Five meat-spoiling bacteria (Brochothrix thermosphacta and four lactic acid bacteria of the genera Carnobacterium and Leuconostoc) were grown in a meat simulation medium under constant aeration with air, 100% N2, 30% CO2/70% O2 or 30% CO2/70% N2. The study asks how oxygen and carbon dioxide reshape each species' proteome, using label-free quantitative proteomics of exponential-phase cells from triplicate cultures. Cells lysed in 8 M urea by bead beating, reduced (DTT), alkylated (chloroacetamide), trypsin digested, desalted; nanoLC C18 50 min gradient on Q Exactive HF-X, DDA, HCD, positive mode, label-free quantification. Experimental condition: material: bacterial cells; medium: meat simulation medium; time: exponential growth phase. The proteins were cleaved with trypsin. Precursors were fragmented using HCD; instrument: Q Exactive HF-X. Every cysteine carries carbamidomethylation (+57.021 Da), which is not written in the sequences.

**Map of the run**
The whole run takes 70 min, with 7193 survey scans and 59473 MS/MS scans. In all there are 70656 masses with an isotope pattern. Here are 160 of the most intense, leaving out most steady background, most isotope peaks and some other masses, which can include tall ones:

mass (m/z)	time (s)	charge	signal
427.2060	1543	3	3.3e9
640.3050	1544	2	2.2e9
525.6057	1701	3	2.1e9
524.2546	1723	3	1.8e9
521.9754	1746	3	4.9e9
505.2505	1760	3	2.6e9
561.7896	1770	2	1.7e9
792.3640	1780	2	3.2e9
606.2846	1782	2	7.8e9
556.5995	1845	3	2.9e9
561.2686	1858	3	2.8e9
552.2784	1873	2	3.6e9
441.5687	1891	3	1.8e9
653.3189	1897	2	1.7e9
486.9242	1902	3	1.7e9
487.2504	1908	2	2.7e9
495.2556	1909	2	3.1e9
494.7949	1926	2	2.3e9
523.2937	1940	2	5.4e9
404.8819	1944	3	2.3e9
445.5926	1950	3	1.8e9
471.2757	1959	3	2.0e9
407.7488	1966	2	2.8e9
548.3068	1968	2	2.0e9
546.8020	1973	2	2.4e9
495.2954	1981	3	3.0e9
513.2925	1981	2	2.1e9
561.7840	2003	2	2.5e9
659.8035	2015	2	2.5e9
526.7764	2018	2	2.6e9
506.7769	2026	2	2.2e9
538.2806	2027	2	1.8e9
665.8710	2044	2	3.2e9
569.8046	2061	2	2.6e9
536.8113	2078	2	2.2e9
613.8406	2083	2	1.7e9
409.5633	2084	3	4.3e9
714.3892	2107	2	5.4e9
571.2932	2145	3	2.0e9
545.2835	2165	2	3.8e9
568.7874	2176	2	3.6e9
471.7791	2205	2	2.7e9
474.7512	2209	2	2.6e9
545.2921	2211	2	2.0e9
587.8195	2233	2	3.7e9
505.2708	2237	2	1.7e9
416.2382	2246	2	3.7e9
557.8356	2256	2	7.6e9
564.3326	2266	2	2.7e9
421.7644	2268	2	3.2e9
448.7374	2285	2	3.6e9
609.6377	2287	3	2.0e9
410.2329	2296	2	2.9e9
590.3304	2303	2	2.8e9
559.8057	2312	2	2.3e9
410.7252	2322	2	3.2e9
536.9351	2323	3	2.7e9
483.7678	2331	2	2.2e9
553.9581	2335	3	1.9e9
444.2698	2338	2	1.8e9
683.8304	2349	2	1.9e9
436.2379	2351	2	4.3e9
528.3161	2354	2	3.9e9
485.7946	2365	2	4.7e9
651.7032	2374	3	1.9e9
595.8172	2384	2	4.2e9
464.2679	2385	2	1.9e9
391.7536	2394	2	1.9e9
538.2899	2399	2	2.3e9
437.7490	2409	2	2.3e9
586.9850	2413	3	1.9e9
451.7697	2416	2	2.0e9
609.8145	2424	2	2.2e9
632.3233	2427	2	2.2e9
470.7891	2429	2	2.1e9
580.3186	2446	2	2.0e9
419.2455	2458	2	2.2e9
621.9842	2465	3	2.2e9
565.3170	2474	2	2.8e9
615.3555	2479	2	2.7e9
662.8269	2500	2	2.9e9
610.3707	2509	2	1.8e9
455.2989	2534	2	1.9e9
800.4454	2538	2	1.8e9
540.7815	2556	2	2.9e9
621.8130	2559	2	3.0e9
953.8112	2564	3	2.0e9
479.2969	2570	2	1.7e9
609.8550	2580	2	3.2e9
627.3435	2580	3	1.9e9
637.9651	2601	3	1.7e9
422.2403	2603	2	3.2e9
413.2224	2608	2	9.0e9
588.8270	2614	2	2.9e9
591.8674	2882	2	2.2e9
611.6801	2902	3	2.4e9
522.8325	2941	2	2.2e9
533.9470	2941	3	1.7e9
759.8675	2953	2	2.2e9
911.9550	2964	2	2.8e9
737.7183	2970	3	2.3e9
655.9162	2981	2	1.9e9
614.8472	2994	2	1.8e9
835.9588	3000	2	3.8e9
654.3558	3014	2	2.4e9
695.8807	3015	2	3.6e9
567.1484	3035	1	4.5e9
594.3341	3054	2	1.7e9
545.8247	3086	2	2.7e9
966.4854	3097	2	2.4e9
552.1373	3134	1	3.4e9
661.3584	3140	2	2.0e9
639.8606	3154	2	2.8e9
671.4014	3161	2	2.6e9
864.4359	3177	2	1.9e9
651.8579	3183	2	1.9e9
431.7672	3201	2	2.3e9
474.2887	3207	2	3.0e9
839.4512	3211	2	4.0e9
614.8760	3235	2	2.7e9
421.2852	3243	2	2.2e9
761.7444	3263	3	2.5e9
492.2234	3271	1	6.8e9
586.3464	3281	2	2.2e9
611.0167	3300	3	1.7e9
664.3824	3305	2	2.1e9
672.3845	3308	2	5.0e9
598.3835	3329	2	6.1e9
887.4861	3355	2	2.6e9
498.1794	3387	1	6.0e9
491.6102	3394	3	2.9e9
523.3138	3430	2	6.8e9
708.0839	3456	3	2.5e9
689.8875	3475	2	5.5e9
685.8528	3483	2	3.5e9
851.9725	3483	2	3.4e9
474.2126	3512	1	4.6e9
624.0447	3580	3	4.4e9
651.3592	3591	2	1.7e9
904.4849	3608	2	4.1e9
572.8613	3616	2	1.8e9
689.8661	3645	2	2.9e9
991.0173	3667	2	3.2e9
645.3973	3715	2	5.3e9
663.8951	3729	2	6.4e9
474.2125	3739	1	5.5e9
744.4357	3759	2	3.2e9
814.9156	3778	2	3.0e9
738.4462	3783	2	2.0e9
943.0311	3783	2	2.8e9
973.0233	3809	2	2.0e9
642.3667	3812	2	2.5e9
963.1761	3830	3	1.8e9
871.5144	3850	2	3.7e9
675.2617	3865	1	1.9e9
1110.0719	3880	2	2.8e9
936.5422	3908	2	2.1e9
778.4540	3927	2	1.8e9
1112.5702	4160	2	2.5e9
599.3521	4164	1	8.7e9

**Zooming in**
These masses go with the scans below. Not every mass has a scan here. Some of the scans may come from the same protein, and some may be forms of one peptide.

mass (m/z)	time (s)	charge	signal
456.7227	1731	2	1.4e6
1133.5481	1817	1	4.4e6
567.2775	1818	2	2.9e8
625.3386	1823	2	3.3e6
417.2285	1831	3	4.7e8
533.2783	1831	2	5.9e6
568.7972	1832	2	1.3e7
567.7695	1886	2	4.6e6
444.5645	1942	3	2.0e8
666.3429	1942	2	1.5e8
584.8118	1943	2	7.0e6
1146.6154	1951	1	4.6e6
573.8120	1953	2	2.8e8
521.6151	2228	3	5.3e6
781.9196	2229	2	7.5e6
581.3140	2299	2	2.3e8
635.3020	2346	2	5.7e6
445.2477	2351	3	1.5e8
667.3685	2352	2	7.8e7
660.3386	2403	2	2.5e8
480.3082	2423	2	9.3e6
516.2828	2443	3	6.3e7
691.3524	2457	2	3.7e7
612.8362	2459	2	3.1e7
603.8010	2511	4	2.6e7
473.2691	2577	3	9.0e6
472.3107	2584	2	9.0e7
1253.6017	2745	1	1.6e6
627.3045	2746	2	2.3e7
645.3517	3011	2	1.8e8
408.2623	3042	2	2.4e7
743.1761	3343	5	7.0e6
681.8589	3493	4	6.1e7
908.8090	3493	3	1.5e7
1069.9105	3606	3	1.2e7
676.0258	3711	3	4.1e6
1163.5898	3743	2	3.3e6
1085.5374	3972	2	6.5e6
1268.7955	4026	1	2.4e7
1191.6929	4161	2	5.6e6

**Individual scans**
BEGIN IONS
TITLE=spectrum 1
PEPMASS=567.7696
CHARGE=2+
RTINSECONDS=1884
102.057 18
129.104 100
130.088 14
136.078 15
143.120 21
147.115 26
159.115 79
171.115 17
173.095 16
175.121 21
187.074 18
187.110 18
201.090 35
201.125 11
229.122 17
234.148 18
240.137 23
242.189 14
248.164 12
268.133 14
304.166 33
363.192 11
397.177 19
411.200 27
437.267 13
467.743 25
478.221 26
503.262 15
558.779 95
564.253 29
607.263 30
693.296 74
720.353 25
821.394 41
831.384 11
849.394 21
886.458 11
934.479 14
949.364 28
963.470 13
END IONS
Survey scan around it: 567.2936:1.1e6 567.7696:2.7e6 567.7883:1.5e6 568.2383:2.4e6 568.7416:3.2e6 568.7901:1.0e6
Suggested sequence: EGVEIEN(+0.98)ESK (confident, 99%)
Protein: Protein translocase subunit SecA (secA, A0A2R7ZY25)
Matched peaks: a1 102.057 | y1-H2O 129.104 | y1-NH3 130.088 | y1 147.115 | b2 187.074 | y2 234.148 | b3-H2O 268.133 | y3 363.192 | b4-H2O 397.177 | y4 478.221 | y5 607.263 | y6 720.353 | y7-H2O 831.384 | y7 849.394

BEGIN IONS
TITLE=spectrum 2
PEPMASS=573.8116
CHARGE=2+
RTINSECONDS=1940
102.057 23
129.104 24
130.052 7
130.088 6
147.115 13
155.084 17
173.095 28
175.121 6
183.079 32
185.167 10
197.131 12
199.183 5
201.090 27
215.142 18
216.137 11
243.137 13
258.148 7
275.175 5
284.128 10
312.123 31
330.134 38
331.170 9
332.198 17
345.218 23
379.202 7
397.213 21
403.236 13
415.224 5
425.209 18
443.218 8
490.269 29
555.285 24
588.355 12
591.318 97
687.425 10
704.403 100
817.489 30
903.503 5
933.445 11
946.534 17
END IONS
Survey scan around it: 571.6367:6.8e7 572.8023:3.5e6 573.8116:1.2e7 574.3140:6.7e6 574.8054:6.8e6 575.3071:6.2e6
Suggested sequence: EAEIITSAGQK (confident, 99%)
Protein: Protein translocase subunit SecA (secA, A0A2R7ZY25)
Matched peaks: a1 102.057 | y1-H2O 129.104 | y1-NH3 130.088 | y1 147.115 | a2 173.095 | b2-H2O 183.079 | internal-IT-H2O 197.131 | b2 201.090 | internal-IT 215.142 | internal-EI 243.137 | y2-NH3 258.148 | y2 275.175 | b3-H2O 312.123 | b3 330.134 | y3 332.198 | y4 403.236 | a4 415.224 | b4-H2O 425.209 | b4 443.218 | y5 490.269 | y6 591.318 | y7 704.403 | y8 817.489 | y9 946.534

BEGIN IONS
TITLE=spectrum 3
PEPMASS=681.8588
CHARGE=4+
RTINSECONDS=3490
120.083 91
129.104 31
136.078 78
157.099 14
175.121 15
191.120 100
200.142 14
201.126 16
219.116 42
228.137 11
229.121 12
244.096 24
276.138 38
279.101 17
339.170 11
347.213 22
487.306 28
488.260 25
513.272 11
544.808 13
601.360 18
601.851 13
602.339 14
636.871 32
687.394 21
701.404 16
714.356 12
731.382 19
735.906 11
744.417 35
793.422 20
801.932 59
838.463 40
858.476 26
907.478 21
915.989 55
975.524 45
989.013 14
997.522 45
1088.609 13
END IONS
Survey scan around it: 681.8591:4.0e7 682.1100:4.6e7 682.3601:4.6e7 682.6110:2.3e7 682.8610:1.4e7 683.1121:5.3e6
Suggested sequence: AFGVENLYDIDNTALIHHVDQALR (confident, 99%)
Protein: Protein translocase subunit SecA (secA, A0A2R7ZY25)
Matched peaks: imm(F) 120.083 | internal-GV-CO 129.104 | imm(Y) 136.078 | internal-GV 157.099 | y1 175.121 | a2 191.120 | internal-NL-CO 200.142 | internal-VE-CO 201.126 | b2 219.116 | internal-NL 228.137 | internal-VE 229.121 | internal-EN 244.096 | b3 276.138 | internal-YD 279.101 | y4 487.306 | y9^2 544.808 | y5 602.339 | y11^2 636.871 | y12^2 687.394 | y6 701.404 | b7-NH3 714.356 | b7 731.382 | y13-NH3^2 735.906 | y13^2 744.417 | y14-NH3^2 793.422 | y14^2 801.932 | y7 838.463 | y15^2 858.476 | y16-NH3^2 907.478 | y16^2 915.989 | y8 975.524 | y17-NH3^2 989.013 | y17^2 997.522 | y9 1088.609

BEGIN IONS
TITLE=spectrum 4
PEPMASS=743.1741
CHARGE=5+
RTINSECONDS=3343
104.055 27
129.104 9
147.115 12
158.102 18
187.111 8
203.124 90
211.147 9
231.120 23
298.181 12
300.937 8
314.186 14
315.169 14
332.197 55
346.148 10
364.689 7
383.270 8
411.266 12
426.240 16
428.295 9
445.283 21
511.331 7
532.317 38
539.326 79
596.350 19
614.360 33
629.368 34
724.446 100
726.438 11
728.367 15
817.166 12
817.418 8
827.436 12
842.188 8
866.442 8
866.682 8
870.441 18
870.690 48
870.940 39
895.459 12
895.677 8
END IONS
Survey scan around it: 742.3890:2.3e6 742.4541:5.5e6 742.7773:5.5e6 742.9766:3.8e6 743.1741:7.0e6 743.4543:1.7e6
Suggested sequence: MVDVNTQGPKEEWN(+0.98)LQGIHDFATSAIVHEDSLK selected as M+2 (doubtful, 20%); alternatively MVDVN(+0.98)TQGPKEEWNLQGIHDFATSAIVHEDSLK selected as M+2 (doubtful, 20%); alternatively MVDVNTQGPKEEWNLQGIHDFATSAIVHEDSLK selected as M+3 (doubtful, 5%); alternatively MVDVNTQGPKEEWNLQ(+0.98)GIHDFATSAIVHEDSLK selected as M+2 (doubtful, 5%)
The 1 Da shift has two readings: isotope or deamidation.
Protein: Protein translocase subunit SecA (secA, A0A2R7ZY25), if the peptide is right
Matched peaks (first sequence): imm(M) 104.055 | y1-H2O 129.104 | y1 147.115 | a2 203.124 | b2 231.120 | internal-VNT 315.169 | b3 346.148 | y6^2 364.689 | y6 728.367 | y7 827.436

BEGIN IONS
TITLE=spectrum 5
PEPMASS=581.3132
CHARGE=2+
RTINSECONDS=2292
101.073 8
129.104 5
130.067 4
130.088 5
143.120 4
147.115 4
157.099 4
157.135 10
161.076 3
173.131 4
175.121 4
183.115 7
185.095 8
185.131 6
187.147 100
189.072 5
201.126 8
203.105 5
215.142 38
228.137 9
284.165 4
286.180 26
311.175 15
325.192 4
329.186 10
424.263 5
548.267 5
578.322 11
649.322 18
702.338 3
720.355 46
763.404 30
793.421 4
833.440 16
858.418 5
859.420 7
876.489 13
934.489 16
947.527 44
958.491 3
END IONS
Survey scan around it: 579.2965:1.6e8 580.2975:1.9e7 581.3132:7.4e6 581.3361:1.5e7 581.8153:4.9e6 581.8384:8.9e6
Suggested sequence: GAVTIATNMAGR (confident, 99%)
Protein: Protein translocase subunit SecA (secA, A0A2R7ZY25)
Matched peaks: a2 101.073 | y1 175.121 | b3 228.137 | b4-H2O 311.175 | b4 329.186 | b5-H2O 424.263 | y5 548.267 | y6 649.322 | y7-H2O 702.338 | y7 720.355 | y8 833.440 | y9 934.489
Probable second peptide in the scan: TIAINAGSSSLK, charge 2, m/z 581.34; its peaks: y1 147.115 | b2 215.142 | b3 286.180 | y6 578.322 | y8 763.404 | y9 876.489 | y10 947.527

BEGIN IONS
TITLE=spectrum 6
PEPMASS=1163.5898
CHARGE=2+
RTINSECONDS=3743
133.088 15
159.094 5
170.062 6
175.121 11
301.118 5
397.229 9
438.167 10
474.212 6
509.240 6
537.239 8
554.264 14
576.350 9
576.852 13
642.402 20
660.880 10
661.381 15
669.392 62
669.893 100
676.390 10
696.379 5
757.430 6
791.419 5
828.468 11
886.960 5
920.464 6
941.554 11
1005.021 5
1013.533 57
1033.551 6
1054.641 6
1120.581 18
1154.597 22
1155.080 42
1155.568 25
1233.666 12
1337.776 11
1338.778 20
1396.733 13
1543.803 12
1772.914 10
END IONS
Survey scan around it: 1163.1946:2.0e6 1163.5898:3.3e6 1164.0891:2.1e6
Suggested sequence: QGDPGVTQFYLSLEDELMKR (confident, 99%)
Protein: Protein translocase subunit SecA (secA, A0A2R7ZY25)
Matched peaks: y1 175.121 | b3 301.118 | b5-NH3 438.167 | b6-NH3 537.239 | b6 554.264 | y5 676.390 | y6 791.419 | y14^2 886.960 | y7 920.464 | y17-NH3^2 1005.021 | y17^2 1013.533 | y8 1033.551 | y9 1120.581 | precursor-NH3^2 1155.080 | y10 1233.666 | y11 1396.733 | y12 1543.803 | y14 1772.914

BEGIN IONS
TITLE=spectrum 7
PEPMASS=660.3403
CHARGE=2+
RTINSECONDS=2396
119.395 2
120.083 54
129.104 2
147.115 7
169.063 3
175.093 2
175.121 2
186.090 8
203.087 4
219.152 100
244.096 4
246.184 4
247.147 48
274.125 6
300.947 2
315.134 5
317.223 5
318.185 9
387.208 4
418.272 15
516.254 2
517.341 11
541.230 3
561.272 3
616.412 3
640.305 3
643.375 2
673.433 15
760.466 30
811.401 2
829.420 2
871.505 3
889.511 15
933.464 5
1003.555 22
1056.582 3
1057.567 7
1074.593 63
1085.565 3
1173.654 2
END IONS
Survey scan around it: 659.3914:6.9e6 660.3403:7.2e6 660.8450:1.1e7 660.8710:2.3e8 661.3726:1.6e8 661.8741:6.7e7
Suggested sequence: MAALTDEELQAK (fairly confident, 90%)
Protein: Protein translocase subunit SecA (secA, A0A2R7ZY25)
Matched peaks: y1-H2O 129.104 | y1 147.115 | a2 175.093 | b2 203.087 | b3 274.125 | b4 387.208 | y8 933.464
Probable second peptide in the scan: FVANESGVVTAVK, charge 2, m/z 660.87; its peaks: y2 246.184 | b2 247.147 | y3 317.223 | b3 318.185 | y4 418.272 | y5 517.341 | b5 561.272 | y6 616.412 | y7 673.433 | y8 760.466 | y9 889.511 | y10 1003.555 | y11 1074.593

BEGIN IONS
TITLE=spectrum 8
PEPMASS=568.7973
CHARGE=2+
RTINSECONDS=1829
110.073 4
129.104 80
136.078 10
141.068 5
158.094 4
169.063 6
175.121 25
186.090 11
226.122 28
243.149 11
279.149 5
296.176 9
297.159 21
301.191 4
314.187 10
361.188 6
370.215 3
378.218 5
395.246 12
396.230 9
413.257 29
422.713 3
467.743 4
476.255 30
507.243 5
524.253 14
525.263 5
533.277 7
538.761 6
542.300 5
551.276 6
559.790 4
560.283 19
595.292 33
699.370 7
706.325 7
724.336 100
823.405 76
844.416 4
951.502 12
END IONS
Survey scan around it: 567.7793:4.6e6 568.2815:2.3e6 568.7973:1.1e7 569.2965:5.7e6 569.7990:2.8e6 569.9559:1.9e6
Suggested sequence: ANKVEAYADR (confident, 99%)
Protein: Protein translocase subunit SecA (secA, A0A2R7ZY25)
Matched peaks: imm(Y) 136.078 | a2 158.094 | b2-NH3 169.063 | y1 175.121 | b2 186.090 | internal-NK 243.149 | b3-H2O 296.176 | b3-NH3 297.159 | b3 314.187 | y3 361.188 | b4-H2O 395.246 | b4-NH3 396.230 | b4 413.257 | y8-NH3^2 467.743 | y8^2 476.255 | y4 524.253 | y9^2 533.277 | b5 542.300 | precursor-H2O^2 559.790 | precursor-NH3^2 560.283 | y5 595.292 | y6-H2O 706.325 | y6 724.336 | y7 823.405 | y8 951.502

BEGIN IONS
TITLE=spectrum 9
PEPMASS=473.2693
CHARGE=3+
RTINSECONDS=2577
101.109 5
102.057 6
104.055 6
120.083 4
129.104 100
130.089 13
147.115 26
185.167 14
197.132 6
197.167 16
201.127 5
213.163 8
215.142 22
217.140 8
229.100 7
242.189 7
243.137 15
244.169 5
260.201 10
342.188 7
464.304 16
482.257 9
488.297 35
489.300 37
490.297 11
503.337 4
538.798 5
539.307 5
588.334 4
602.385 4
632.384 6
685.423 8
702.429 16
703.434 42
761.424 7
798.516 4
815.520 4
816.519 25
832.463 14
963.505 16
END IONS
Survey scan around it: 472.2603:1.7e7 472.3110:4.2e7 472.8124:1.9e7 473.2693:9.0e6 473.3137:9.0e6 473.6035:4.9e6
Suggested sequence: LEVIMAEESLRK (confident, 98%)
Protein: Protein translocase subunit SecA (secA, A0A2R7ZY25)
Matched peaks: imm(K) 101.109 | imm(E) 102.057 | imm(M) 104.055 | y1-H2O 129.104 | y1-NH3 130.089 | y1 147.115 | a2 215.142 | b2 243.137 | y8^2 482.257 | y4 503.337 | y9^2 538.798 | y10^2 588.334 | y5 632.384 | y6 761.424 | y7 832.463 | y8 963.505

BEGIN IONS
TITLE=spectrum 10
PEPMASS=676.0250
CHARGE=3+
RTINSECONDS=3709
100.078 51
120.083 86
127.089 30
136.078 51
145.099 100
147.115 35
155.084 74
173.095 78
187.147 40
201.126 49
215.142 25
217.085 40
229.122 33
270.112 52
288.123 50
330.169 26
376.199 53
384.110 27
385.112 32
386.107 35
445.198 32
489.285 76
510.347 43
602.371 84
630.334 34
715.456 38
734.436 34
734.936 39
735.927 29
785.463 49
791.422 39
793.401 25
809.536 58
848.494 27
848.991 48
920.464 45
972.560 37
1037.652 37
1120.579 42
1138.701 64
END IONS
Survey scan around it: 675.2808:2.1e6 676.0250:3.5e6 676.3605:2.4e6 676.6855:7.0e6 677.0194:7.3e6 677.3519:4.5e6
Relative to scan 6, this peptide measures about 300.11 Da lighter. Shared peaks include that scan's y6, y7 and y9.
Suggested sequence: PGVTQFYLSLEDELMKR (fairly confident, 90%)
Protein: Protein translocase subunit SecA (secA, A0A2R7ZY25)
Matched peaks: imm(F) 120.083 | a2 127.089 | imm(Y) 136.078 | b2 155.084 | internal-SLE 330.169 | internal-SLED 445.198 | b6 630.334 | y6 791.422 | b7 793.401 | y7 920.464 | y9 1120.579

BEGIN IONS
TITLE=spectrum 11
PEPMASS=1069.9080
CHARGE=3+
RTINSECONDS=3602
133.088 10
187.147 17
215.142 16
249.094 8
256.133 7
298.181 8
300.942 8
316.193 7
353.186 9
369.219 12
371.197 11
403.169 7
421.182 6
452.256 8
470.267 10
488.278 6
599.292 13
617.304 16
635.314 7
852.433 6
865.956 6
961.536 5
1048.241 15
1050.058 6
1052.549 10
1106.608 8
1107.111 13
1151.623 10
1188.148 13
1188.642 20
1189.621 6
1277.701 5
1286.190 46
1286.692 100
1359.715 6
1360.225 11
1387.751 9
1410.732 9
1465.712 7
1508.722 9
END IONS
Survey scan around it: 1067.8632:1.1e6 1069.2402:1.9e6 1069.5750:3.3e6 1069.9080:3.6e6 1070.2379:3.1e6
Suggested sequence: TLTATM(+15.99)PVYLNALAGEGVHVVTVNEYLASR selected as M+2 (fairly confident, 90%)
Protein: Protein translocase subunit SecA (secA, A0A2R7ZY25)
Matched peaks: a2 187.147 | b2 215.142 | b3-H2O 298.181 | b3 316.193 | b4-H2O 369.219 | internal-LAGE 371.197 | internal-TATM(+15.99) 421.182 | b5-H2O 470.267 | b5 488.278 | b6-H2O 617.304 | b6 635.314 | y7 852.433 | y20^2 1050.058 | y9 1052.549 | y21^2 1106.608 | y21^2 iso1 1107.111 | y10 1151.623 | y22^2 1188.148 | y22^2 iso1 1188.642 | y24^2 1286.190 | y24^2 iso1 1286.692 | y25^2 1359.715 | y25^2 iso1 1360.225 | y12 1387.751

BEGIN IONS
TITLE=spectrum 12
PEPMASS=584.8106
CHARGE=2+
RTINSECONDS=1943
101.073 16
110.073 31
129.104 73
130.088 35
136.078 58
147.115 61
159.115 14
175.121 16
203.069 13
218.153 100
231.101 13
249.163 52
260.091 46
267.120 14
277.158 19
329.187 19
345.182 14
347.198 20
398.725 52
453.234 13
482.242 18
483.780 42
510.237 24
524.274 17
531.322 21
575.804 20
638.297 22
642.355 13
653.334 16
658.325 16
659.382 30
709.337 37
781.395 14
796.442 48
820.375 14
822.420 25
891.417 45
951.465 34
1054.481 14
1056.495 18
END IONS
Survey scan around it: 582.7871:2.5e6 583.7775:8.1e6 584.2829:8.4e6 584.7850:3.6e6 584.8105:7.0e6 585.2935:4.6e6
Suggested sequence: SDGLHQAIEAK (confident, 99%)
Protein: Protein translocase subunit SecA (secA, A0A2R7ZY25)
Matched peaks: imm(Q) 101.073 | imm(H) 110.073 | y1-H2O 129.104 | y1-NH3 130.088 | y1 147.115 | b2 203.069 | y2 218.153 | b3 260.091 | y3-H2O 329.187 | y3 347.198 | y7^2 398.725 | a5 482.242 | y9^2 483.780 | b5 510.237 | y5 531.322 | precursor-H2O^2 575.804 | b6 638.297 | y6-NH3 642.355 | y6 659.382 | b7 709.337 | y7 796.442 | b8 822.420 | b9 951.465

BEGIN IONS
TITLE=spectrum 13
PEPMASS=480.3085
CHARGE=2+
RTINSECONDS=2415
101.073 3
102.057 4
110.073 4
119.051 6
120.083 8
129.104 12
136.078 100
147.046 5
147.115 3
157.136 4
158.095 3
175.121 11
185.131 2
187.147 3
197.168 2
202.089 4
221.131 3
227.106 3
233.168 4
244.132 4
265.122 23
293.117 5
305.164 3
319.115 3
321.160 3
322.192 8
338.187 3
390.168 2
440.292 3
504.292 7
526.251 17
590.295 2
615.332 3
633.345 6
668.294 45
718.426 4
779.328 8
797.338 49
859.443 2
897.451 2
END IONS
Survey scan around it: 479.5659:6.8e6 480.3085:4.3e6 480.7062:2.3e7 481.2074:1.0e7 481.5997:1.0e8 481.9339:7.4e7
Suggested sequence: KITIPM(+15.99)IK (fairly confident, 90%)
Protein: Protein translocase subunit SecA (secA, A0A2R7ZY25)
Matched peaks: y1 147.115 | y4-NH3^2 244.132 | y4 504.292 | y6 718.426

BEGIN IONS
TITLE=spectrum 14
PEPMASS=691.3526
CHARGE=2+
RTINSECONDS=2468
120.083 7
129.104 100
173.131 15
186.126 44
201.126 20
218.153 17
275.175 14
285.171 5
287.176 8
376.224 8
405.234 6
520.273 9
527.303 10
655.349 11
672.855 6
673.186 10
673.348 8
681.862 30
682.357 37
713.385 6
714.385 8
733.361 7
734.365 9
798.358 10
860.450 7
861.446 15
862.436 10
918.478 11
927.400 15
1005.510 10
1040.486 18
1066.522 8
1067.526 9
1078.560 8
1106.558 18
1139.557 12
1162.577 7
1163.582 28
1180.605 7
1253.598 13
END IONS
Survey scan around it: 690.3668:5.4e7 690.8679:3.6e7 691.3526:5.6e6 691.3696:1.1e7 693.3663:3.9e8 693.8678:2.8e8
Suggested sequence: KNVLEYDDVMR (fairly confident, 90%)
Protein: Protein translocase subunit SecA (secA, A0A2R7ZY25)
Matched peaks: y3 405.234 | y6 798.358 | b7 862.436 | y7 927.400 | y8 1040.486 | y9 1139.557 | y10 1253.598
Probable second peptide in the scan: QRIEWFGSTGKA, charge 2, m/z 690.37; its peaks: y2 218.153 | y3 275.175 | b2 285.171 | y4 376.224 | b4 527.303 | b5 713.385 | b6 860.450 | b10 1162.577

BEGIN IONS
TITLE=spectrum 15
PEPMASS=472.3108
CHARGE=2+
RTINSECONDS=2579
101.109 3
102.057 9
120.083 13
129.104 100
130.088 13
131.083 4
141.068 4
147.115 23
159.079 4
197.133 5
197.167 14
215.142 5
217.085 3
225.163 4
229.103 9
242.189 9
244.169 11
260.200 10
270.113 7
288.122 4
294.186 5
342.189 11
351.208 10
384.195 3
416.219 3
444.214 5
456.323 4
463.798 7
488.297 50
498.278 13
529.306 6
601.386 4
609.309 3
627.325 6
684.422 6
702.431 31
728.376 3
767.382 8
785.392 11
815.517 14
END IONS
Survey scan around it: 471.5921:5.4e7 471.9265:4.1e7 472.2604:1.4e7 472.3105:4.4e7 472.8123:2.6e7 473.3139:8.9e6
Compared with scan 13, the neutral mass is about 16.00 Da lighter. Shared peaks include scan 13's y1. Moved by the same mass: scan 13's y4 to 488.297, y6 to 702.431.
Suggested sequence: KITIPMIK (confident, 99%)
Protein: Protein translocase subunit SecA (secA, A0A2R7ZY25)
Matched peaks: a1 101.109 | y1-H2O 129.104 | y1-NH3 130.088 | y1 147.115 | b2-NH3 225.163 | b2 242.189 | y2 260.200 | internal-IPM 342.189 | b4 456.323 | precursor-NH3^2 463.798 | y4 488.297 | y5 601.386 | b6 684.422 | y6 702.431 | y7 815.517
Probable second peptide in the scan: IKASEVGTEFGFK, charge 3, m/z 471.59; its peaks: y2 294.186 | y3 351.208 | y4 498.278 | b5 529.306 | y5 627.325 | y6 728.376 | y7 785.392

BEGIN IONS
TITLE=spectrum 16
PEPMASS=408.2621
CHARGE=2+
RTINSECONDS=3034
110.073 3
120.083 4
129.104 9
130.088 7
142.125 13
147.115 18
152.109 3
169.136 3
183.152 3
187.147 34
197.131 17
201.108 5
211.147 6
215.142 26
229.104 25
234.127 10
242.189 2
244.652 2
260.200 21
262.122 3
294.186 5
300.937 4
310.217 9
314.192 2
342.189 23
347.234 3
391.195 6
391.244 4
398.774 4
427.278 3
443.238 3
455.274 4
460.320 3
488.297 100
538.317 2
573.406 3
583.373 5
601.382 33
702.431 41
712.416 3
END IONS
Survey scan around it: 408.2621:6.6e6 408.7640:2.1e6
Against scan 15, this peptide measures about 128.10 Da lighter. Shared peaks include scan 15's y1, y2, y4, y5 and y6.
Suggested sequence: ITIPMIK (confident, 98%)
Protein: Protein translocase subunit SecA (secA, A0A2R7ZY25)
Matched peaks: y1-H2O 129.104 | y1-NH3 130.088 | y1 147.115 | internal-IP-CO 183.152 | a2 187.147 | b2-H2O 197.131 | internal-PM-CO 201.108 | internal-IP 211.147 | b2 215.142 | internal-PM 229.104 | y2-H2O 242.189 | y4^2 244.652 | y2 260.200 | b3-H2O 310.217 | internal-IPM 342.189 | y3 391.244 | internal-TIPM 443.238 | internal-IPMI 455.274 | y4 488.297 | b5-H2O 538.317 | y5 601.382 | y6 702.431

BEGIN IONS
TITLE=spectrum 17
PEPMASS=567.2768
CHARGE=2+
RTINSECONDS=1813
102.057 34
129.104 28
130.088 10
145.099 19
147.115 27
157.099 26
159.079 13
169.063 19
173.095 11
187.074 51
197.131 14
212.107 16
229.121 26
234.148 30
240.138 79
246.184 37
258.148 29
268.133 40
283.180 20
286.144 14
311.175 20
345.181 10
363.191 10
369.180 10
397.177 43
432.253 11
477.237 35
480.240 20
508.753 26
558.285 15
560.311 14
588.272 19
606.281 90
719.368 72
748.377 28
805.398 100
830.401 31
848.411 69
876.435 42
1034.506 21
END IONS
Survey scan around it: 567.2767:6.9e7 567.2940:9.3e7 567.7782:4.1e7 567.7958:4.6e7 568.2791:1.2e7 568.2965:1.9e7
Compared with scan 1, the neutral mass is about 0.99 Da lighter. Shared peaks include that scan's b2, y1, y2 and y3. Moved by the same mass: that scan's y4 to 477.237, y5 to 606.281, y6 to 719.368, y7 to 848.411.
Suggested sequence: EGVEIENESK (confident, 99%)
Protein: Protein translocase subunit SecA (secA, A0A2R7ZY25)
Matched peaks: a1 102.057 | y1-H2O 129.104 | y1-NH3 130.088 | y1 147.115 | a2 159.079 | b2-H2O 169.063 | b2 187.074 | internal-VE 229.121 | y2 234.148 | a3 258.148 | b3-H2O 268.133 | b3 286.144 | y3-H2O 345.181 | y3 363.191 | b4-H2O 397.177 | y4 477.237 | y5-H2O 588.272 | y5 606.281 | y6 719.368 | y7-H2O 830.401 | y7 848.411
Probable second peptide in the scan: VGTAGGMQADVK, charge 2, m/z 567.29; its peaks: b2 157.099 | y2 246.184 | y4 432.253 | y5 560.311 | y7 748.377 | y8 805.398 | y9 876.435 | y11 1034.506

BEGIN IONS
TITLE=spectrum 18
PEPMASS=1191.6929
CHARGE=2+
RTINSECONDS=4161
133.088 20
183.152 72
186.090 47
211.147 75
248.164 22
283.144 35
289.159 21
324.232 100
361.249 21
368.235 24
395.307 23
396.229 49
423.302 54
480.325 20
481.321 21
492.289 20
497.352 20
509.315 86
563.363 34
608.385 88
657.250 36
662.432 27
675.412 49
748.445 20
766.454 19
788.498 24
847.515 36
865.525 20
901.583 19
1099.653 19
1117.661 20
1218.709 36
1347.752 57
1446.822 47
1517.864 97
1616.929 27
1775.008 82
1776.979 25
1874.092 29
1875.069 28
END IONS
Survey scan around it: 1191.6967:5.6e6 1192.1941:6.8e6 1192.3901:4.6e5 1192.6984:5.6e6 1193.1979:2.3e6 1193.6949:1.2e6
Suggested sequence: GQPILVGTVAVETSELLSNLLTK (confident, 99%)
Protein: Protein translocase subunit SecA (secA, A0A2R7ZY25)
Matched peaks: internal-PI-CO 183.152 | b2 186.090 | internal-PI 211.147 | y2 248.164 | b3 283.144 | internal-PIL 324.232 | y3 361.249 | a4 368.235 | b4 396.229 | internal-PILV 423.302 | internal-PILVG 480.325 | a5 481.321 | b5-NH3 492.289 | b5 509.315 | b6 608.385 | y6 675.412 | b8-H2O 748.445 | b8 766.454 | y7 788.498 | b9-H2O 847.515 | b9 865.525 | y8 901.583 | y10-H2O 1099.653 | y10 1117.661 | y11 1218.709 | y12 1347.752 | y13 1446.822 | y14 1517.864 | y15 1616.929 | y17 1775.008

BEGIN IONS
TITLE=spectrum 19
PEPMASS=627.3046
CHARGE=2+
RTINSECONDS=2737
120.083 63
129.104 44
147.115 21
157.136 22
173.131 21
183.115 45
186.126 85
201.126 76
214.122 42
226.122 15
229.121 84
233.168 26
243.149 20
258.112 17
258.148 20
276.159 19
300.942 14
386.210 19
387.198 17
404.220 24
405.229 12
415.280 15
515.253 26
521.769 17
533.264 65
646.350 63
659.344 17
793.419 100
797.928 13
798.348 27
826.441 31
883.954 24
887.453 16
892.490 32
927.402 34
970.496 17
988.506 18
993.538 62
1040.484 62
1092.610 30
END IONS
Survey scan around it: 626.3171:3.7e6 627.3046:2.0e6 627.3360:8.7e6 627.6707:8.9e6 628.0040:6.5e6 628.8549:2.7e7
Compared with scan 14, this peptide measures about 128.10 Da lighter. Shared peaks include that scan's y3, y6, y7 and y8.
Suggested sequence: NVLEYDDVMR (fairly confident, 90%)
Protein: Protein translocase subunit SecA (secA, A0A2R7ZY25)
Matched peaks: a2 186.126 | b2 214.122 | y3 405.229 | y6 798.348 | y7 927.402 | y8 1040.484

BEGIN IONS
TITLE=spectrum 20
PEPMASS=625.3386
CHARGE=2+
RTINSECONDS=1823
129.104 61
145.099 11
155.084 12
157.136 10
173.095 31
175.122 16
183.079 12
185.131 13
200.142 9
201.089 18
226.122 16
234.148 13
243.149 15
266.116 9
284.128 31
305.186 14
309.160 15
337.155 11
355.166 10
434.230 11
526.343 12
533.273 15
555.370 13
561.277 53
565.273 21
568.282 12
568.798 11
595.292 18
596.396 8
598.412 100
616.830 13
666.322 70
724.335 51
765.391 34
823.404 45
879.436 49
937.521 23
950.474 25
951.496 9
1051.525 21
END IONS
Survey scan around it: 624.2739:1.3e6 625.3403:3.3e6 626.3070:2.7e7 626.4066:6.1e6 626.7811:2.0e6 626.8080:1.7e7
Relative to scan 8, this peptide measures about 113.08 Da heavier. The peaks in common include that scan's y1, y5, y6, y7, y8 and y9^2. Moved by the same mass: that scan's b4 to 526.343 (b5 here).
Suggested sequence: LANKVEAYADR (confident, 99%)
Protein: Protein translocase subunit SecA (secA, A0A2R7ZY25)
Matched peaks: a2 157.136 | y1 175.122 | b2 185.131 | b5 526.343 | y9^2 533.273 | y10^2 568.798 | y5 595.292 | precursor-NH3^2 616.830 | y6 724.335 | y7 823.404 | y8 951.496
Probable second peptide in the scan: EATANVTMEASK, charge 2, m/z 626.30; its peaks: b2 201.089 | y2 234.148 | y3 305.186 | y4 434.230 | y5 565.273 | y6 666.322 | y7 765.391 | y8 879.436 | y9 950.474 | y10 1051.525

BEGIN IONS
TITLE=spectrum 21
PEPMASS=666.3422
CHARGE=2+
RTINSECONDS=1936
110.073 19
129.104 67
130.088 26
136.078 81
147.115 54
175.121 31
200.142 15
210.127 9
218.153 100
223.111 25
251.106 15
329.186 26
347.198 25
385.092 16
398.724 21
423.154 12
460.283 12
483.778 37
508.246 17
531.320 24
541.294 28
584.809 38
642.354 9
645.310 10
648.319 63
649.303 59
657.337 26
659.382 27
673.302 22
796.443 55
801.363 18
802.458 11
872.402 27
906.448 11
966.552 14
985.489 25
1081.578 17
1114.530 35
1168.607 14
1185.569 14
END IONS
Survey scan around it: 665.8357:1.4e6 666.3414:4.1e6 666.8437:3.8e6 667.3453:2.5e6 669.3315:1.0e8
Compared with scan 12, the neutral mass is about 163.06 Da heavier. The two peak together, so the shorter may have broken off the longer in the ion source. Recurring here: that scan's y1, y2, y3, y5, y6, y7, y7^2 and y9^2. Moved by the same mass: scan 12's b3 to 423.154 (b4 here), b5 to 673.302 (b6 here), b6 to 801.363 (b7 here), b7 to 872.402 (b8 here), b8 to 985.489 (b9 here).
Suggested sequence: YSDGLHQAIEAK (confident, 99%)
Protein: Protein translocase subunit SecA (secA, A0A2R7ZY25)
Matched peaks: imm(H) 110.073 | y1-H2O 129.104 | y1-NH3 130.088 | imm(Y) 136.078 | y1 147.115 | y2-H2O 200.142 | y2 218.153 | a2 223.111 | b2 251.106 | y3-H2O 329.186 | y3 347.198 | y7^2 398.724 | b4 423.154 | y4 460.283 | y9^2 483.778 | y5 531.320 | y10^2 541.294 | y11^2 584.809 | y6-NH3 642.354 | a6 645.310 | precursor-H2O^2 657.337 | y6 659.382 | b6 673.302 | y7 796.443 | b7 801.363 | b8 872.402 | y9 966.552 | b9 985.489 | y10 1081.578 | b10 1114.530 | y11 1168.607 | b11 1185.569

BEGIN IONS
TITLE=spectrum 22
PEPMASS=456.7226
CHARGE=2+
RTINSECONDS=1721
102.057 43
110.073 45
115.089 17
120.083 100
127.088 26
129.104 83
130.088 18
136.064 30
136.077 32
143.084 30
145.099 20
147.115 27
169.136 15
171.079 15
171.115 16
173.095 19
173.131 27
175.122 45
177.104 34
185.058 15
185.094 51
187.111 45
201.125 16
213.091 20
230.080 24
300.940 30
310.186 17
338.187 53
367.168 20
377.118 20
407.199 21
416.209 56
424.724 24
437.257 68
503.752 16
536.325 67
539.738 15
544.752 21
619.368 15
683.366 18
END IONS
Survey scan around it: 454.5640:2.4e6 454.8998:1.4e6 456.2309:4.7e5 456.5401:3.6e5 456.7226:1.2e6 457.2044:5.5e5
Suggested sequence: DNM(+15.99)VVYR (confident, 99%)
Protein: Protein translocase subunit SecA (secA, A0A2R7ZY25)
Matched peaks: imm(Y) 136.077 | y1 175.122 | b2 230.080 | y2 338.187 | b3 377.118 | precursor-CH4SO^2 424.724 | y3 437.257 | y4 536.325 | y5-CH4SO 619.368 | y5 683.366

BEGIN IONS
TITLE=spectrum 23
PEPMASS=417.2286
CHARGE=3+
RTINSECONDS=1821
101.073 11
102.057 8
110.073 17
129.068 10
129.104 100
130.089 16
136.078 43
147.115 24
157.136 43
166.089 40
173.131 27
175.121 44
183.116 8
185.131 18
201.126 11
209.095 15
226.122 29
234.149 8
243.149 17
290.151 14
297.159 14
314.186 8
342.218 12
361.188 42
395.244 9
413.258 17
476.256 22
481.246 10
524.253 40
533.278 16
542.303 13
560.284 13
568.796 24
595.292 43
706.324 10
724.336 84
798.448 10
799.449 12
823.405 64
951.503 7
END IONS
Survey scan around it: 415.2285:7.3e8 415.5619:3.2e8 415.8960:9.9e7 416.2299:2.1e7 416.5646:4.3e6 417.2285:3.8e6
The same neutral mass as scan 20, in a different charge state and at about the same time. The peaks in common include scan 20's b2, y1, y5, y6, y7, y8, y9^2 and y10^2.
Suggested sequence: LANKVEAYADR (confident, 99%)
Protein: Protein translocase subunit SecA (secA, A0A2R7ZY25)
Matched peaks: imm(E) 102.057 | imm(Y) 136.078 | a2 157.136 | y1 175.121 | b2 185.131 | internal-NK 243.149 | y2 290.151 | internal-ANK 314.186 | internal-NKV 342.218 | y3 361.188 | internal-ANKV 413.258 | y8^2 476.256 | y4 524.253 | y9^2 533.278 | y10-NH3^2 560.284 | y10^2 568.796 | y5 595.292 | y6-H2O 706.324 | y6 724.336 | y7 823.405 | y8 951.503

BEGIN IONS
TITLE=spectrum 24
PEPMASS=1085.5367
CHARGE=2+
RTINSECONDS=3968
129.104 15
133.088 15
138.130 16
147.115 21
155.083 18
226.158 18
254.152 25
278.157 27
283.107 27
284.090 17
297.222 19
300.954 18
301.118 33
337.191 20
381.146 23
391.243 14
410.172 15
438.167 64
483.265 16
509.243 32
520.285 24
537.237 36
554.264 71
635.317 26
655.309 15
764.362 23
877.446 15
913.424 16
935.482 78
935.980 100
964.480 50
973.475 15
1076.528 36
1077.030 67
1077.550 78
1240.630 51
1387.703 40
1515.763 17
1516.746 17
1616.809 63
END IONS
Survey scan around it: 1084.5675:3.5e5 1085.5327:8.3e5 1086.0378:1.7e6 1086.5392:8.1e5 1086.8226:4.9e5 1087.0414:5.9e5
Relative to scan 6, the neutral mass is about 156.11 Da lighter. Recurring here: scan 6's b3 and b6. Shifted by that mass: scan 6's y5 to 520.285 (y4 here), y6 to 635.317 (y5 here), y7 to 764.362 (y6 here), y8 to 877.446 (y7 here), y9 to 964.480 (y8 here).
Suggested sequence: QGDPGVTQFYLSLEDELMK (confident, 99%)
Protein: Protein translocase subunit SecA (secA, A0A2R7ZY25)
Matched peaks: y1-H2O 129.104 | y1 147.115 | internal-PG 155.083 | internal-PGV 254.152 | y2 278.157 | b3-H2O 283.107 | b3-NH3 284.090 | b3 301.118 | b4-NH3 381.146 | y3 391.243 | b5-NH3 438.167 | internal-PGVTQ 483.265 | y4 520.285 | b6-NH3 537.237 | b6 554.264 | y5 635.317 | b7 655.309 | y6 764.362 | y7 877.446 | b9-NH3 913.424 | y16^2 935.482 | y16^2 iso1 935.980 | y8 964.480 | precursor-H2O^2 1076.528 | precursor-NH3^2 1077.030 | y10 1240.630 | y11 1387.703 | y12 1515.763 | y13 1616.809

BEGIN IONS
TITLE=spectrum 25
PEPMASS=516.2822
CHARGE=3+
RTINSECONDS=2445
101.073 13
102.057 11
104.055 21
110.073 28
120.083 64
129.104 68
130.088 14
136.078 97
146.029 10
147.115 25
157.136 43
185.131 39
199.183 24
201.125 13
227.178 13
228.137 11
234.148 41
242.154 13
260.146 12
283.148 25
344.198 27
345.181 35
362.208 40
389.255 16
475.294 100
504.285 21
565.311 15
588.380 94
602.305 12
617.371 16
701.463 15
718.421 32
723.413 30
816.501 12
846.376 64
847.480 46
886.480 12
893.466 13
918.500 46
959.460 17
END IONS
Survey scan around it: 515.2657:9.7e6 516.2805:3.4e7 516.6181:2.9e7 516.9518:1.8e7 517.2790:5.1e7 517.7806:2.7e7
Suggested sequence: MKVQDEDILIQSK (confident, 99%)
Protein: Protein translocase subunit SecA (secA, A0A2R7ZY25)
Matched peaks: imm(Q) 101.073 | imm(E) 102.057 | imm(M) 104.055 | y1-H2O 129.104 | y1-NH3 130.088 | y1 147.115 | internal-IL-CO 199.183 | internal-IL 227.178 | internal-VQ 228.137 | y2 234.148 | internal-IQ 242.154 | b2 260.146 | y3-H2O 344.198 | y3-NH3 345.181 | y3 362.208 | y4 475.294 | y5 588.380 | b5 602.305 | y6 701.463 | b7 846.376 | b8 959.460

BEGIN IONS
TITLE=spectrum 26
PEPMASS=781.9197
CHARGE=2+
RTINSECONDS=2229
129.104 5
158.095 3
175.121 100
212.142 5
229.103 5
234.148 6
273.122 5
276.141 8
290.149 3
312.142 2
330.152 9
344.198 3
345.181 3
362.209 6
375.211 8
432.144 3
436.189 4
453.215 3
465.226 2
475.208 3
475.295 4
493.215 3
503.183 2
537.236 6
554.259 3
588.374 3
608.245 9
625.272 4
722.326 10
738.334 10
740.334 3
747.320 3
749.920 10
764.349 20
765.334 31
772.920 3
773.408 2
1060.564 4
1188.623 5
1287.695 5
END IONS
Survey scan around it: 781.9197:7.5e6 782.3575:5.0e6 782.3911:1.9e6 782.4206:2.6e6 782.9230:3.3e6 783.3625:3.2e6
Relative to scan 25, this peptide measures about 16.00 Da heavier. Recurring here: that scan's y2, y3, y4 and y5. Moved by the same mass: scan 25's b2 to 276.141.
Suggested sequence: M(+15.99)KVQDEDILIQSK (confident, 99%)
Protein: Protein translocase subunit SecA (secA, A0A2R7ZY25)
Matched peaks: y1-H2O 129.104 | b2-CH4SO 212.142 | y2 234.148 | b2 276.141 | y3-H2O 344.198 | y3-NH3 345.181 | y3 362.209 | b3 375.211 | y4 475.295 | y5 588.374 | precursor-CH4SO^2 749.920 | precursor-H2O^2 772.920 | precursor-NH3^2 773.408 | y9 1060.564 | y10 1188.623 | y11 1287.695

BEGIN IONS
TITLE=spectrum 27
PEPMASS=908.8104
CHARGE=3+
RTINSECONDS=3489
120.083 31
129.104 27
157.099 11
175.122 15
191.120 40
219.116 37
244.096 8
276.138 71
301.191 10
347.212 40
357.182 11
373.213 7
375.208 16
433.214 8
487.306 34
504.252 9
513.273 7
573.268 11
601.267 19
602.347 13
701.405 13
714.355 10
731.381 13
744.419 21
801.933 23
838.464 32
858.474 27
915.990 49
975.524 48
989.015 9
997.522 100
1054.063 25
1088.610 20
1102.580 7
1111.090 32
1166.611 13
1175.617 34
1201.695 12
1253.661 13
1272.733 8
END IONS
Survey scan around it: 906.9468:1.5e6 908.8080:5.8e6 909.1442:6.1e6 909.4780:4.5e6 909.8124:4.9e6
Same neutral mass as scan 3, at another charge and at about the same time. The peaks in common include scan 3's y7, y8, y9, y13^2, y14^2, y15^2, y16^2 and y17^2.
Suggested sequence: AFGVENLYDIDNTALIHHVDQALR (confident, 99%)
Protein: Protein translocase subunit SecA (secA, A0A2R7ZY25)
Matched peaks: imm(F) 120.083 | internal-GV-CO 129.104 | internal-GV 157.099 | y1 175.122 | a2 191.120 | b2 219.116 | internal-EN 244.096 | b3 276.138 | a4 347.212 | internal-ENL 357.182 | b4 375.208 | internal-FGVE 433.214 | y4 487.306 | b5 504.252 | b6-NH3 601.267 | y6 701.405 | b7-NH3 714.355 | b7 731.381 | y13^2 744.419 | y14^2 801.933 | y7 838.464 | y15^2 858.474 | y16^2 915.990 | y8 975.524 | y17-NH3^2 989.015 | y17^2 997.522 | y18^2 1054.063 | y9 1088.610 | y19-NH3^2 1102.580 | y19^2 1111.090 | y20-H2O^2 1166.611 | y20^2 1175.617 | y10 1201.695 | y22^2 1253.661 | y11 1272.733

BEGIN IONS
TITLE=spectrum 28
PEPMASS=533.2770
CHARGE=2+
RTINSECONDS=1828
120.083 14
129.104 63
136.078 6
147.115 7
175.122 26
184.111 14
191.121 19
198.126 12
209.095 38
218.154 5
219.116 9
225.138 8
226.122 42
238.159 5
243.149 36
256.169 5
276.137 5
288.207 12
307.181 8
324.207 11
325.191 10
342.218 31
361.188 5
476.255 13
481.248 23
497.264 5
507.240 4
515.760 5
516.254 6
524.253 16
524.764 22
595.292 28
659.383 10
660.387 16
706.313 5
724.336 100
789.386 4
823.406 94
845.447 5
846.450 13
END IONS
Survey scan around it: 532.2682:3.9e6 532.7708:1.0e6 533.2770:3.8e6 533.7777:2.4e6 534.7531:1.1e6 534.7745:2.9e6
Against scan 8, this peptide measures about 71.04 Da lighter. The two peak together, so the shorter may have broken off the longer in the ion source. Shared peaks include that scan's y1, y3, y4, y5, y6, y7 and y8^2. Shifted by that mass: scan 8's b3 to 243.149 (b2 here), b4 to 342.218 (b3 here).
Suggested sequence: NKVEAYADR (confident, 99%)
Protein: Protein translocase subunit SecA (secA, A0A2R7ZY25)
Matched peaks: imm(Y) 136.078 | y1 175.122 | b2-H2O 225.138 | b2-NH3 226.122 | b2 243.149 | b3-H2O 324.207 | b3-NH3 325.191 | b3 342.218 | y3 361.188 | y8^2 476.255 | y4 524.253 | precursor-NH3^2 524.764 | y5 595.292 | y6 724.336 | y7 823.406

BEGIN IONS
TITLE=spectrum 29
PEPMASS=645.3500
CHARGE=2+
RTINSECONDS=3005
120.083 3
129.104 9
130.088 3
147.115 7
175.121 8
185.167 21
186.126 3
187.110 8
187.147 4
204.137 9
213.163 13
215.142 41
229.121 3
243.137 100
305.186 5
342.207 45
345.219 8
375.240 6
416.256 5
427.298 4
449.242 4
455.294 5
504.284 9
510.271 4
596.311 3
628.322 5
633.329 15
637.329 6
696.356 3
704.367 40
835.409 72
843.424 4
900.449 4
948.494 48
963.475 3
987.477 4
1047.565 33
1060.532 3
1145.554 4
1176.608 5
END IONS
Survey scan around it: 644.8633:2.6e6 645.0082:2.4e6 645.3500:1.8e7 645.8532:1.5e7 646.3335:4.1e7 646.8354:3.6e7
Relative to scan 9, this peptide measures about 128.10 Da lighter. Shared peaks include scan 9's b2. Moved by the same mass: scan 9's y4 to 375.240 (y3 here), y5 to 504.284 (y4 here), y6 to 633.329 (y5 here), y7 to 704.367 (y6 here), y8 to 835.409 (y7 here).
Suggested sequence: LEVIMAEESLR (confident, 99%)
Protein: Protein translocase subunit SecA (secA, A0A2R7ZY25)
Matched peaks: y1 175.121 | internal-VI-CO 185.167 | internal-VI 213.163 | a2 215.142 | internal-EV 229.121 | b2 243.137 | b3 342.207 | y3 375.240 | a4 427.298 | b4 455.294 | y4 504.284 | y5 633.329 | y6 704.367 | y7 835.409 | y8 948.494 | y9 1047.565 | y10 1176.608

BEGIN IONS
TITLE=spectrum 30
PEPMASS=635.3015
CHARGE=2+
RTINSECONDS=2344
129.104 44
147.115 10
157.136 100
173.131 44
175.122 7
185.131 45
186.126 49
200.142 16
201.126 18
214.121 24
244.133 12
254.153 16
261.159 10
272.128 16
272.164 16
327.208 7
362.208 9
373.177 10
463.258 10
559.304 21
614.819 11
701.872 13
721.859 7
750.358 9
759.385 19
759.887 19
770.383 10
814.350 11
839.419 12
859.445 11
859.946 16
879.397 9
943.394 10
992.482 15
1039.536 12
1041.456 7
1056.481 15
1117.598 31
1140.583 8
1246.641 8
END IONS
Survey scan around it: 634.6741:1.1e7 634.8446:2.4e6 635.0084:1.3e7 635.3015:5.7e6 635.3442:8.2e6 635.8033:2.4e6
Compared with scan 19, the neutral mass is about 15.99 Da heavier. Recurring here: scan 19's b2. Moved by the same mass: scan 19's y6 to 814.350, y7 to 943.394, y8 to 1056.481.
Suggested sequence: NVLEYDDVM(+15.99)R (fairly confident, 90%)
Protein: Protein translocase subunit SecA (secA, A0A2R7ZY25)
Matched peaks: y1 175.122 | a2 186.126 | b2 214.121 | b3 327.208 | y6 814.350 | y7-CH4SO 879.397 | y7 943.394 | y8-CH4SO 992.482 | y8 1056.481
Probable second peptide in the scan: ALSIDGVEPTDKNVTTNK, charge 3, m/z 634.67; its peaks: y1 147.115 | b2 185.131 | y2 261.159 | b3 272.164 | y3 362.208 | y4 463.258 | y10 1117.598 | y11 1246.641

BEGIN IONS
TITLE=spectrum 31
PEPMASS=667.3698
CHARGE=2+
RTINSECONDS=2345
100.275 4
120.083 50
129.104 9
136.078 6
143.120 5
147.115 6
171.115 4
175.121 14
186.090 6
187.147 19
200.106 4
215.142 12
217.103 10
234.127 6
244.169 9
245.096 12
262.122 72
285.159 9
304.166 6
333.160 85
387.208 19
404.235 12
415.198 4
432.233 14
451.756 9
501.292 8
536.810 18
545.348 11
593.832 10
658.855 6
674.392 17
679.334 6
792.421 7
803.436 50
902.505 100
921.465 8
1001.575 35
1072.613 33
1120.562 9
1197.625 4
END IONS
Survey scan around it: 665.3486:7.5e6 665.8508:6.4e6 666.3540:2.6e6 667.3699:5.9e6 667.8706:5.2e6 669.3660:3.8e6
Suggested sequence: FNAVVEEIKER (confident, 99%)
Protein: Protein translocase subunit SecA (secA, A0A2R7ZY25)
Matched peaks: imm(F) 120.083 | internal-AV-CO 143.120 | internal-AV 171.115 | y1 175.121 | internal-NA 186.090 | a2 234.127 | b2-NH3 245.096 | b2 262.122 | internal-NAV 285.159 | y2 304.166 | b3 333.160 | a4 404.235 | b4 432.233 | y7^2 451.756 | y8^2 501.292 | y9^2 536.810 | y4 545.348 | y10^2 593.832 | precursor-NH3^2 658.855 | y5 674.392 | y6 803.436 | y7 902.505 | y8 1001.575 | y9 1072.613
Probable second peptide in the scan: TLAQELSETQSK, charge 2, m/z 667.85; its peaks: y1 147.115 | b2 215.142 | y6 679.334 | y7 792.421 | y8 921.465 | y10 1120.562

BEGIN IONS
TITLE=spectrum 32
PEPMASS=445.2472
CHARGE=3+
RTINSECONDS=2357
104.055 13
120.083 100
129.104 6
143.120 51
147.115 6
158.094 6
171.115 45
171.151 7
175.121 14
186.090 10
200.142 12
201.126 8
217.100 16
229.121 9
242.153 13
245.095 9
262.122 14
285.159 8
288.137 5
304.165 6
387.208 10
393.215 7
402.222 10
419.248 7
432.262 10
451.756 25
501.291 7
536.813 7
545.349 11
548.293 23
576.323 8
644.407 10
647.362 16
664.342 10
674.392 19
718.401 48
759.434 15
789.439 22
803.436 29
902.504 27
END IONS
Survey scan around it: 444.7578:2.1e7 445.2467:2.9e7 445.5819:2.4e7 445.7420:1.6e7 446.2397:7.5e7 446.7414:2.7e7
Same neutral mass as scan 31, at another charge and at about the same time. The peaks in common include that scan's y2, y4, y5, y6, y7, y7^2, y8^2 and y9^2.
Suggested sequence: FNAVVEEIKER (confident, 99%)
Protein: Protein translocase subunit SecA (secA, A0A2R7ZY25)
Matched peaks: imm(F) 120.083 | internal-AV-CO 143.120 | y1-NH3 158.094 | internal-AV 171.115 | y1 175.121 | internal-NA 186.090 | internal-VE-CO 201.126 | internal-VE 229.121 | b2-NH3 245.095 | b2 262.122 | internal-NAV 285.159 | y2 304.165 | y6-H2O^2 393.215 | y6^2 402.222 | y3 432.262 | y7^2 451.756 | y8^2 501.291 | y9^2 536.813 | y4 545.349 | y5 674.392 | y6 803.436 | y7 902.504

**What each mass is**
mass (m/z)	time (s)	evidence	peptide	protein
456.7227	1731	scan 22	DNM(+15.99)VVYR	secA
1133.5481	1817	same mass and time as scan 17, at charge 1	EGVEIENESK	secA
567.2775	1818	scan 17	EGVEIENESK	secA
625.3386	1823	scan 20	LANKVEAYADR	secA
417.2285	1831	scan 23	LANKVEAYADR	secA
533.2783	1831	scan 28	NKVEAYADR	secA
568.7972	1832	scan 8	ANKVEAYADR	secA
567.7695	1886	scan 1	EGVEIEN(+0.98)ESK	secA
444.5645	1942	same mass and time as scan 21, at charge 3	YSDGLHQAIEAK	secA
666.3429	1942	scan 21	YSDGLHQAIEAK	secA
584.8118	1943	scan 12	SDGLHQAIEAK	secA
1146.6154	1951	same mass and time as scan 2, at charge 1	EAEIITSAGQK	secA
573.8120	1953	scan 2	EAEIITSAGQK	secA
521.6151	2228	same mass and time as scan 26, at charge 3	M(+15.99)KVQDEDILIQSK	secA
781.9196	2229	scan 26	M(+15.99)KVQDEDILIQSK	secA
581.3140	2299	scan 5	GAVTIATNMAGR	secA
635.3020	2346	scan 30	NVLEYDDVM(+15.99)R	secA
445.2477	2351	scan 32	FNAVVEEIKER	secA
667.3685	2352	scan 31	FNAVVEEIKER	secA
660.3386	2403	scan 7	MAALTDEELQAK	secA
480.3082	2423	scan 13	KITIPM(+15.99)IK	secA
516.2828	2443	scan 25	MKVQDEDILIQSK	secA
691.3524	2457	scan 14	KNVLEYDDVMR	secA
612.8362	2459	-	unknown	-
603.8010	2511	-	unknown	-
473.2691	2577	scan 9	LEVIMAEESLRK	secA
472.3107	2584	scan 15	KITIPMIK	secA
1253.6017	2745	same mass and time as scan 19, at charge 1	NVLEYDDVMR	secA
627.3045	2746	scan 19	NVLEYDDVMR	secA
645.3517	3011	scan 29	LEVIMAEESLR	secA
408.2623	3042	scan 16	ITIPMIK	secA
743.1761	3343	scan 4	MVDVNTQGPKEEWN(+0.98)LQGIHDFATSAIVHEDSLK selected as M+2 (only a guess)	secA, if the peptide is right
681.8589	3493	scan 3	AFGVENLYDIDNTALIHHVDQALR	secA
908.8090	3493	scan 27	AFGVENLYDIDNTALIHHVDQALR	secA
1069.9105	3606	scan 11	TLTATM(+15.99)PVYLNALAGEGVHVVTVNEYLASR selected as M+2	secA
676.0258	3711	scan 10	PGVTQFYLSLEDELMKR	secA
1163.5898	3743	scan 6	QGDPGVTQFYLSLEDELMKR	secA
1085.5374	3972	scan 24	QGDPGVTQFYLSLEDELMK	secA
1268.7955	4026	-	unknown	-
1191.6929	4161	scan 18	GQPILVGTVAVETSELLSNLLTK	secA

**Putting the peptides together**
- Scans 1, 2, 3, 5, 6, 7, 8, 9, 10, 11, 12, 13, 14, 15, 16, 17, 18, 19, 20, 21, 22, 23, 24, 25, 26, 27, 28, 29, 30, 31 and 32: 24 peptides of Protein translocase subunit SecA (secA, A0A2R7ZY25). These scans cover residues 22-44, 107-136, 187-193, 272-295, 329-350, 415-425, 429-451, 467-489, 529-548, 561-573, 595-605 and 616-634 of its 842 residues. Scan 4 may belong here too.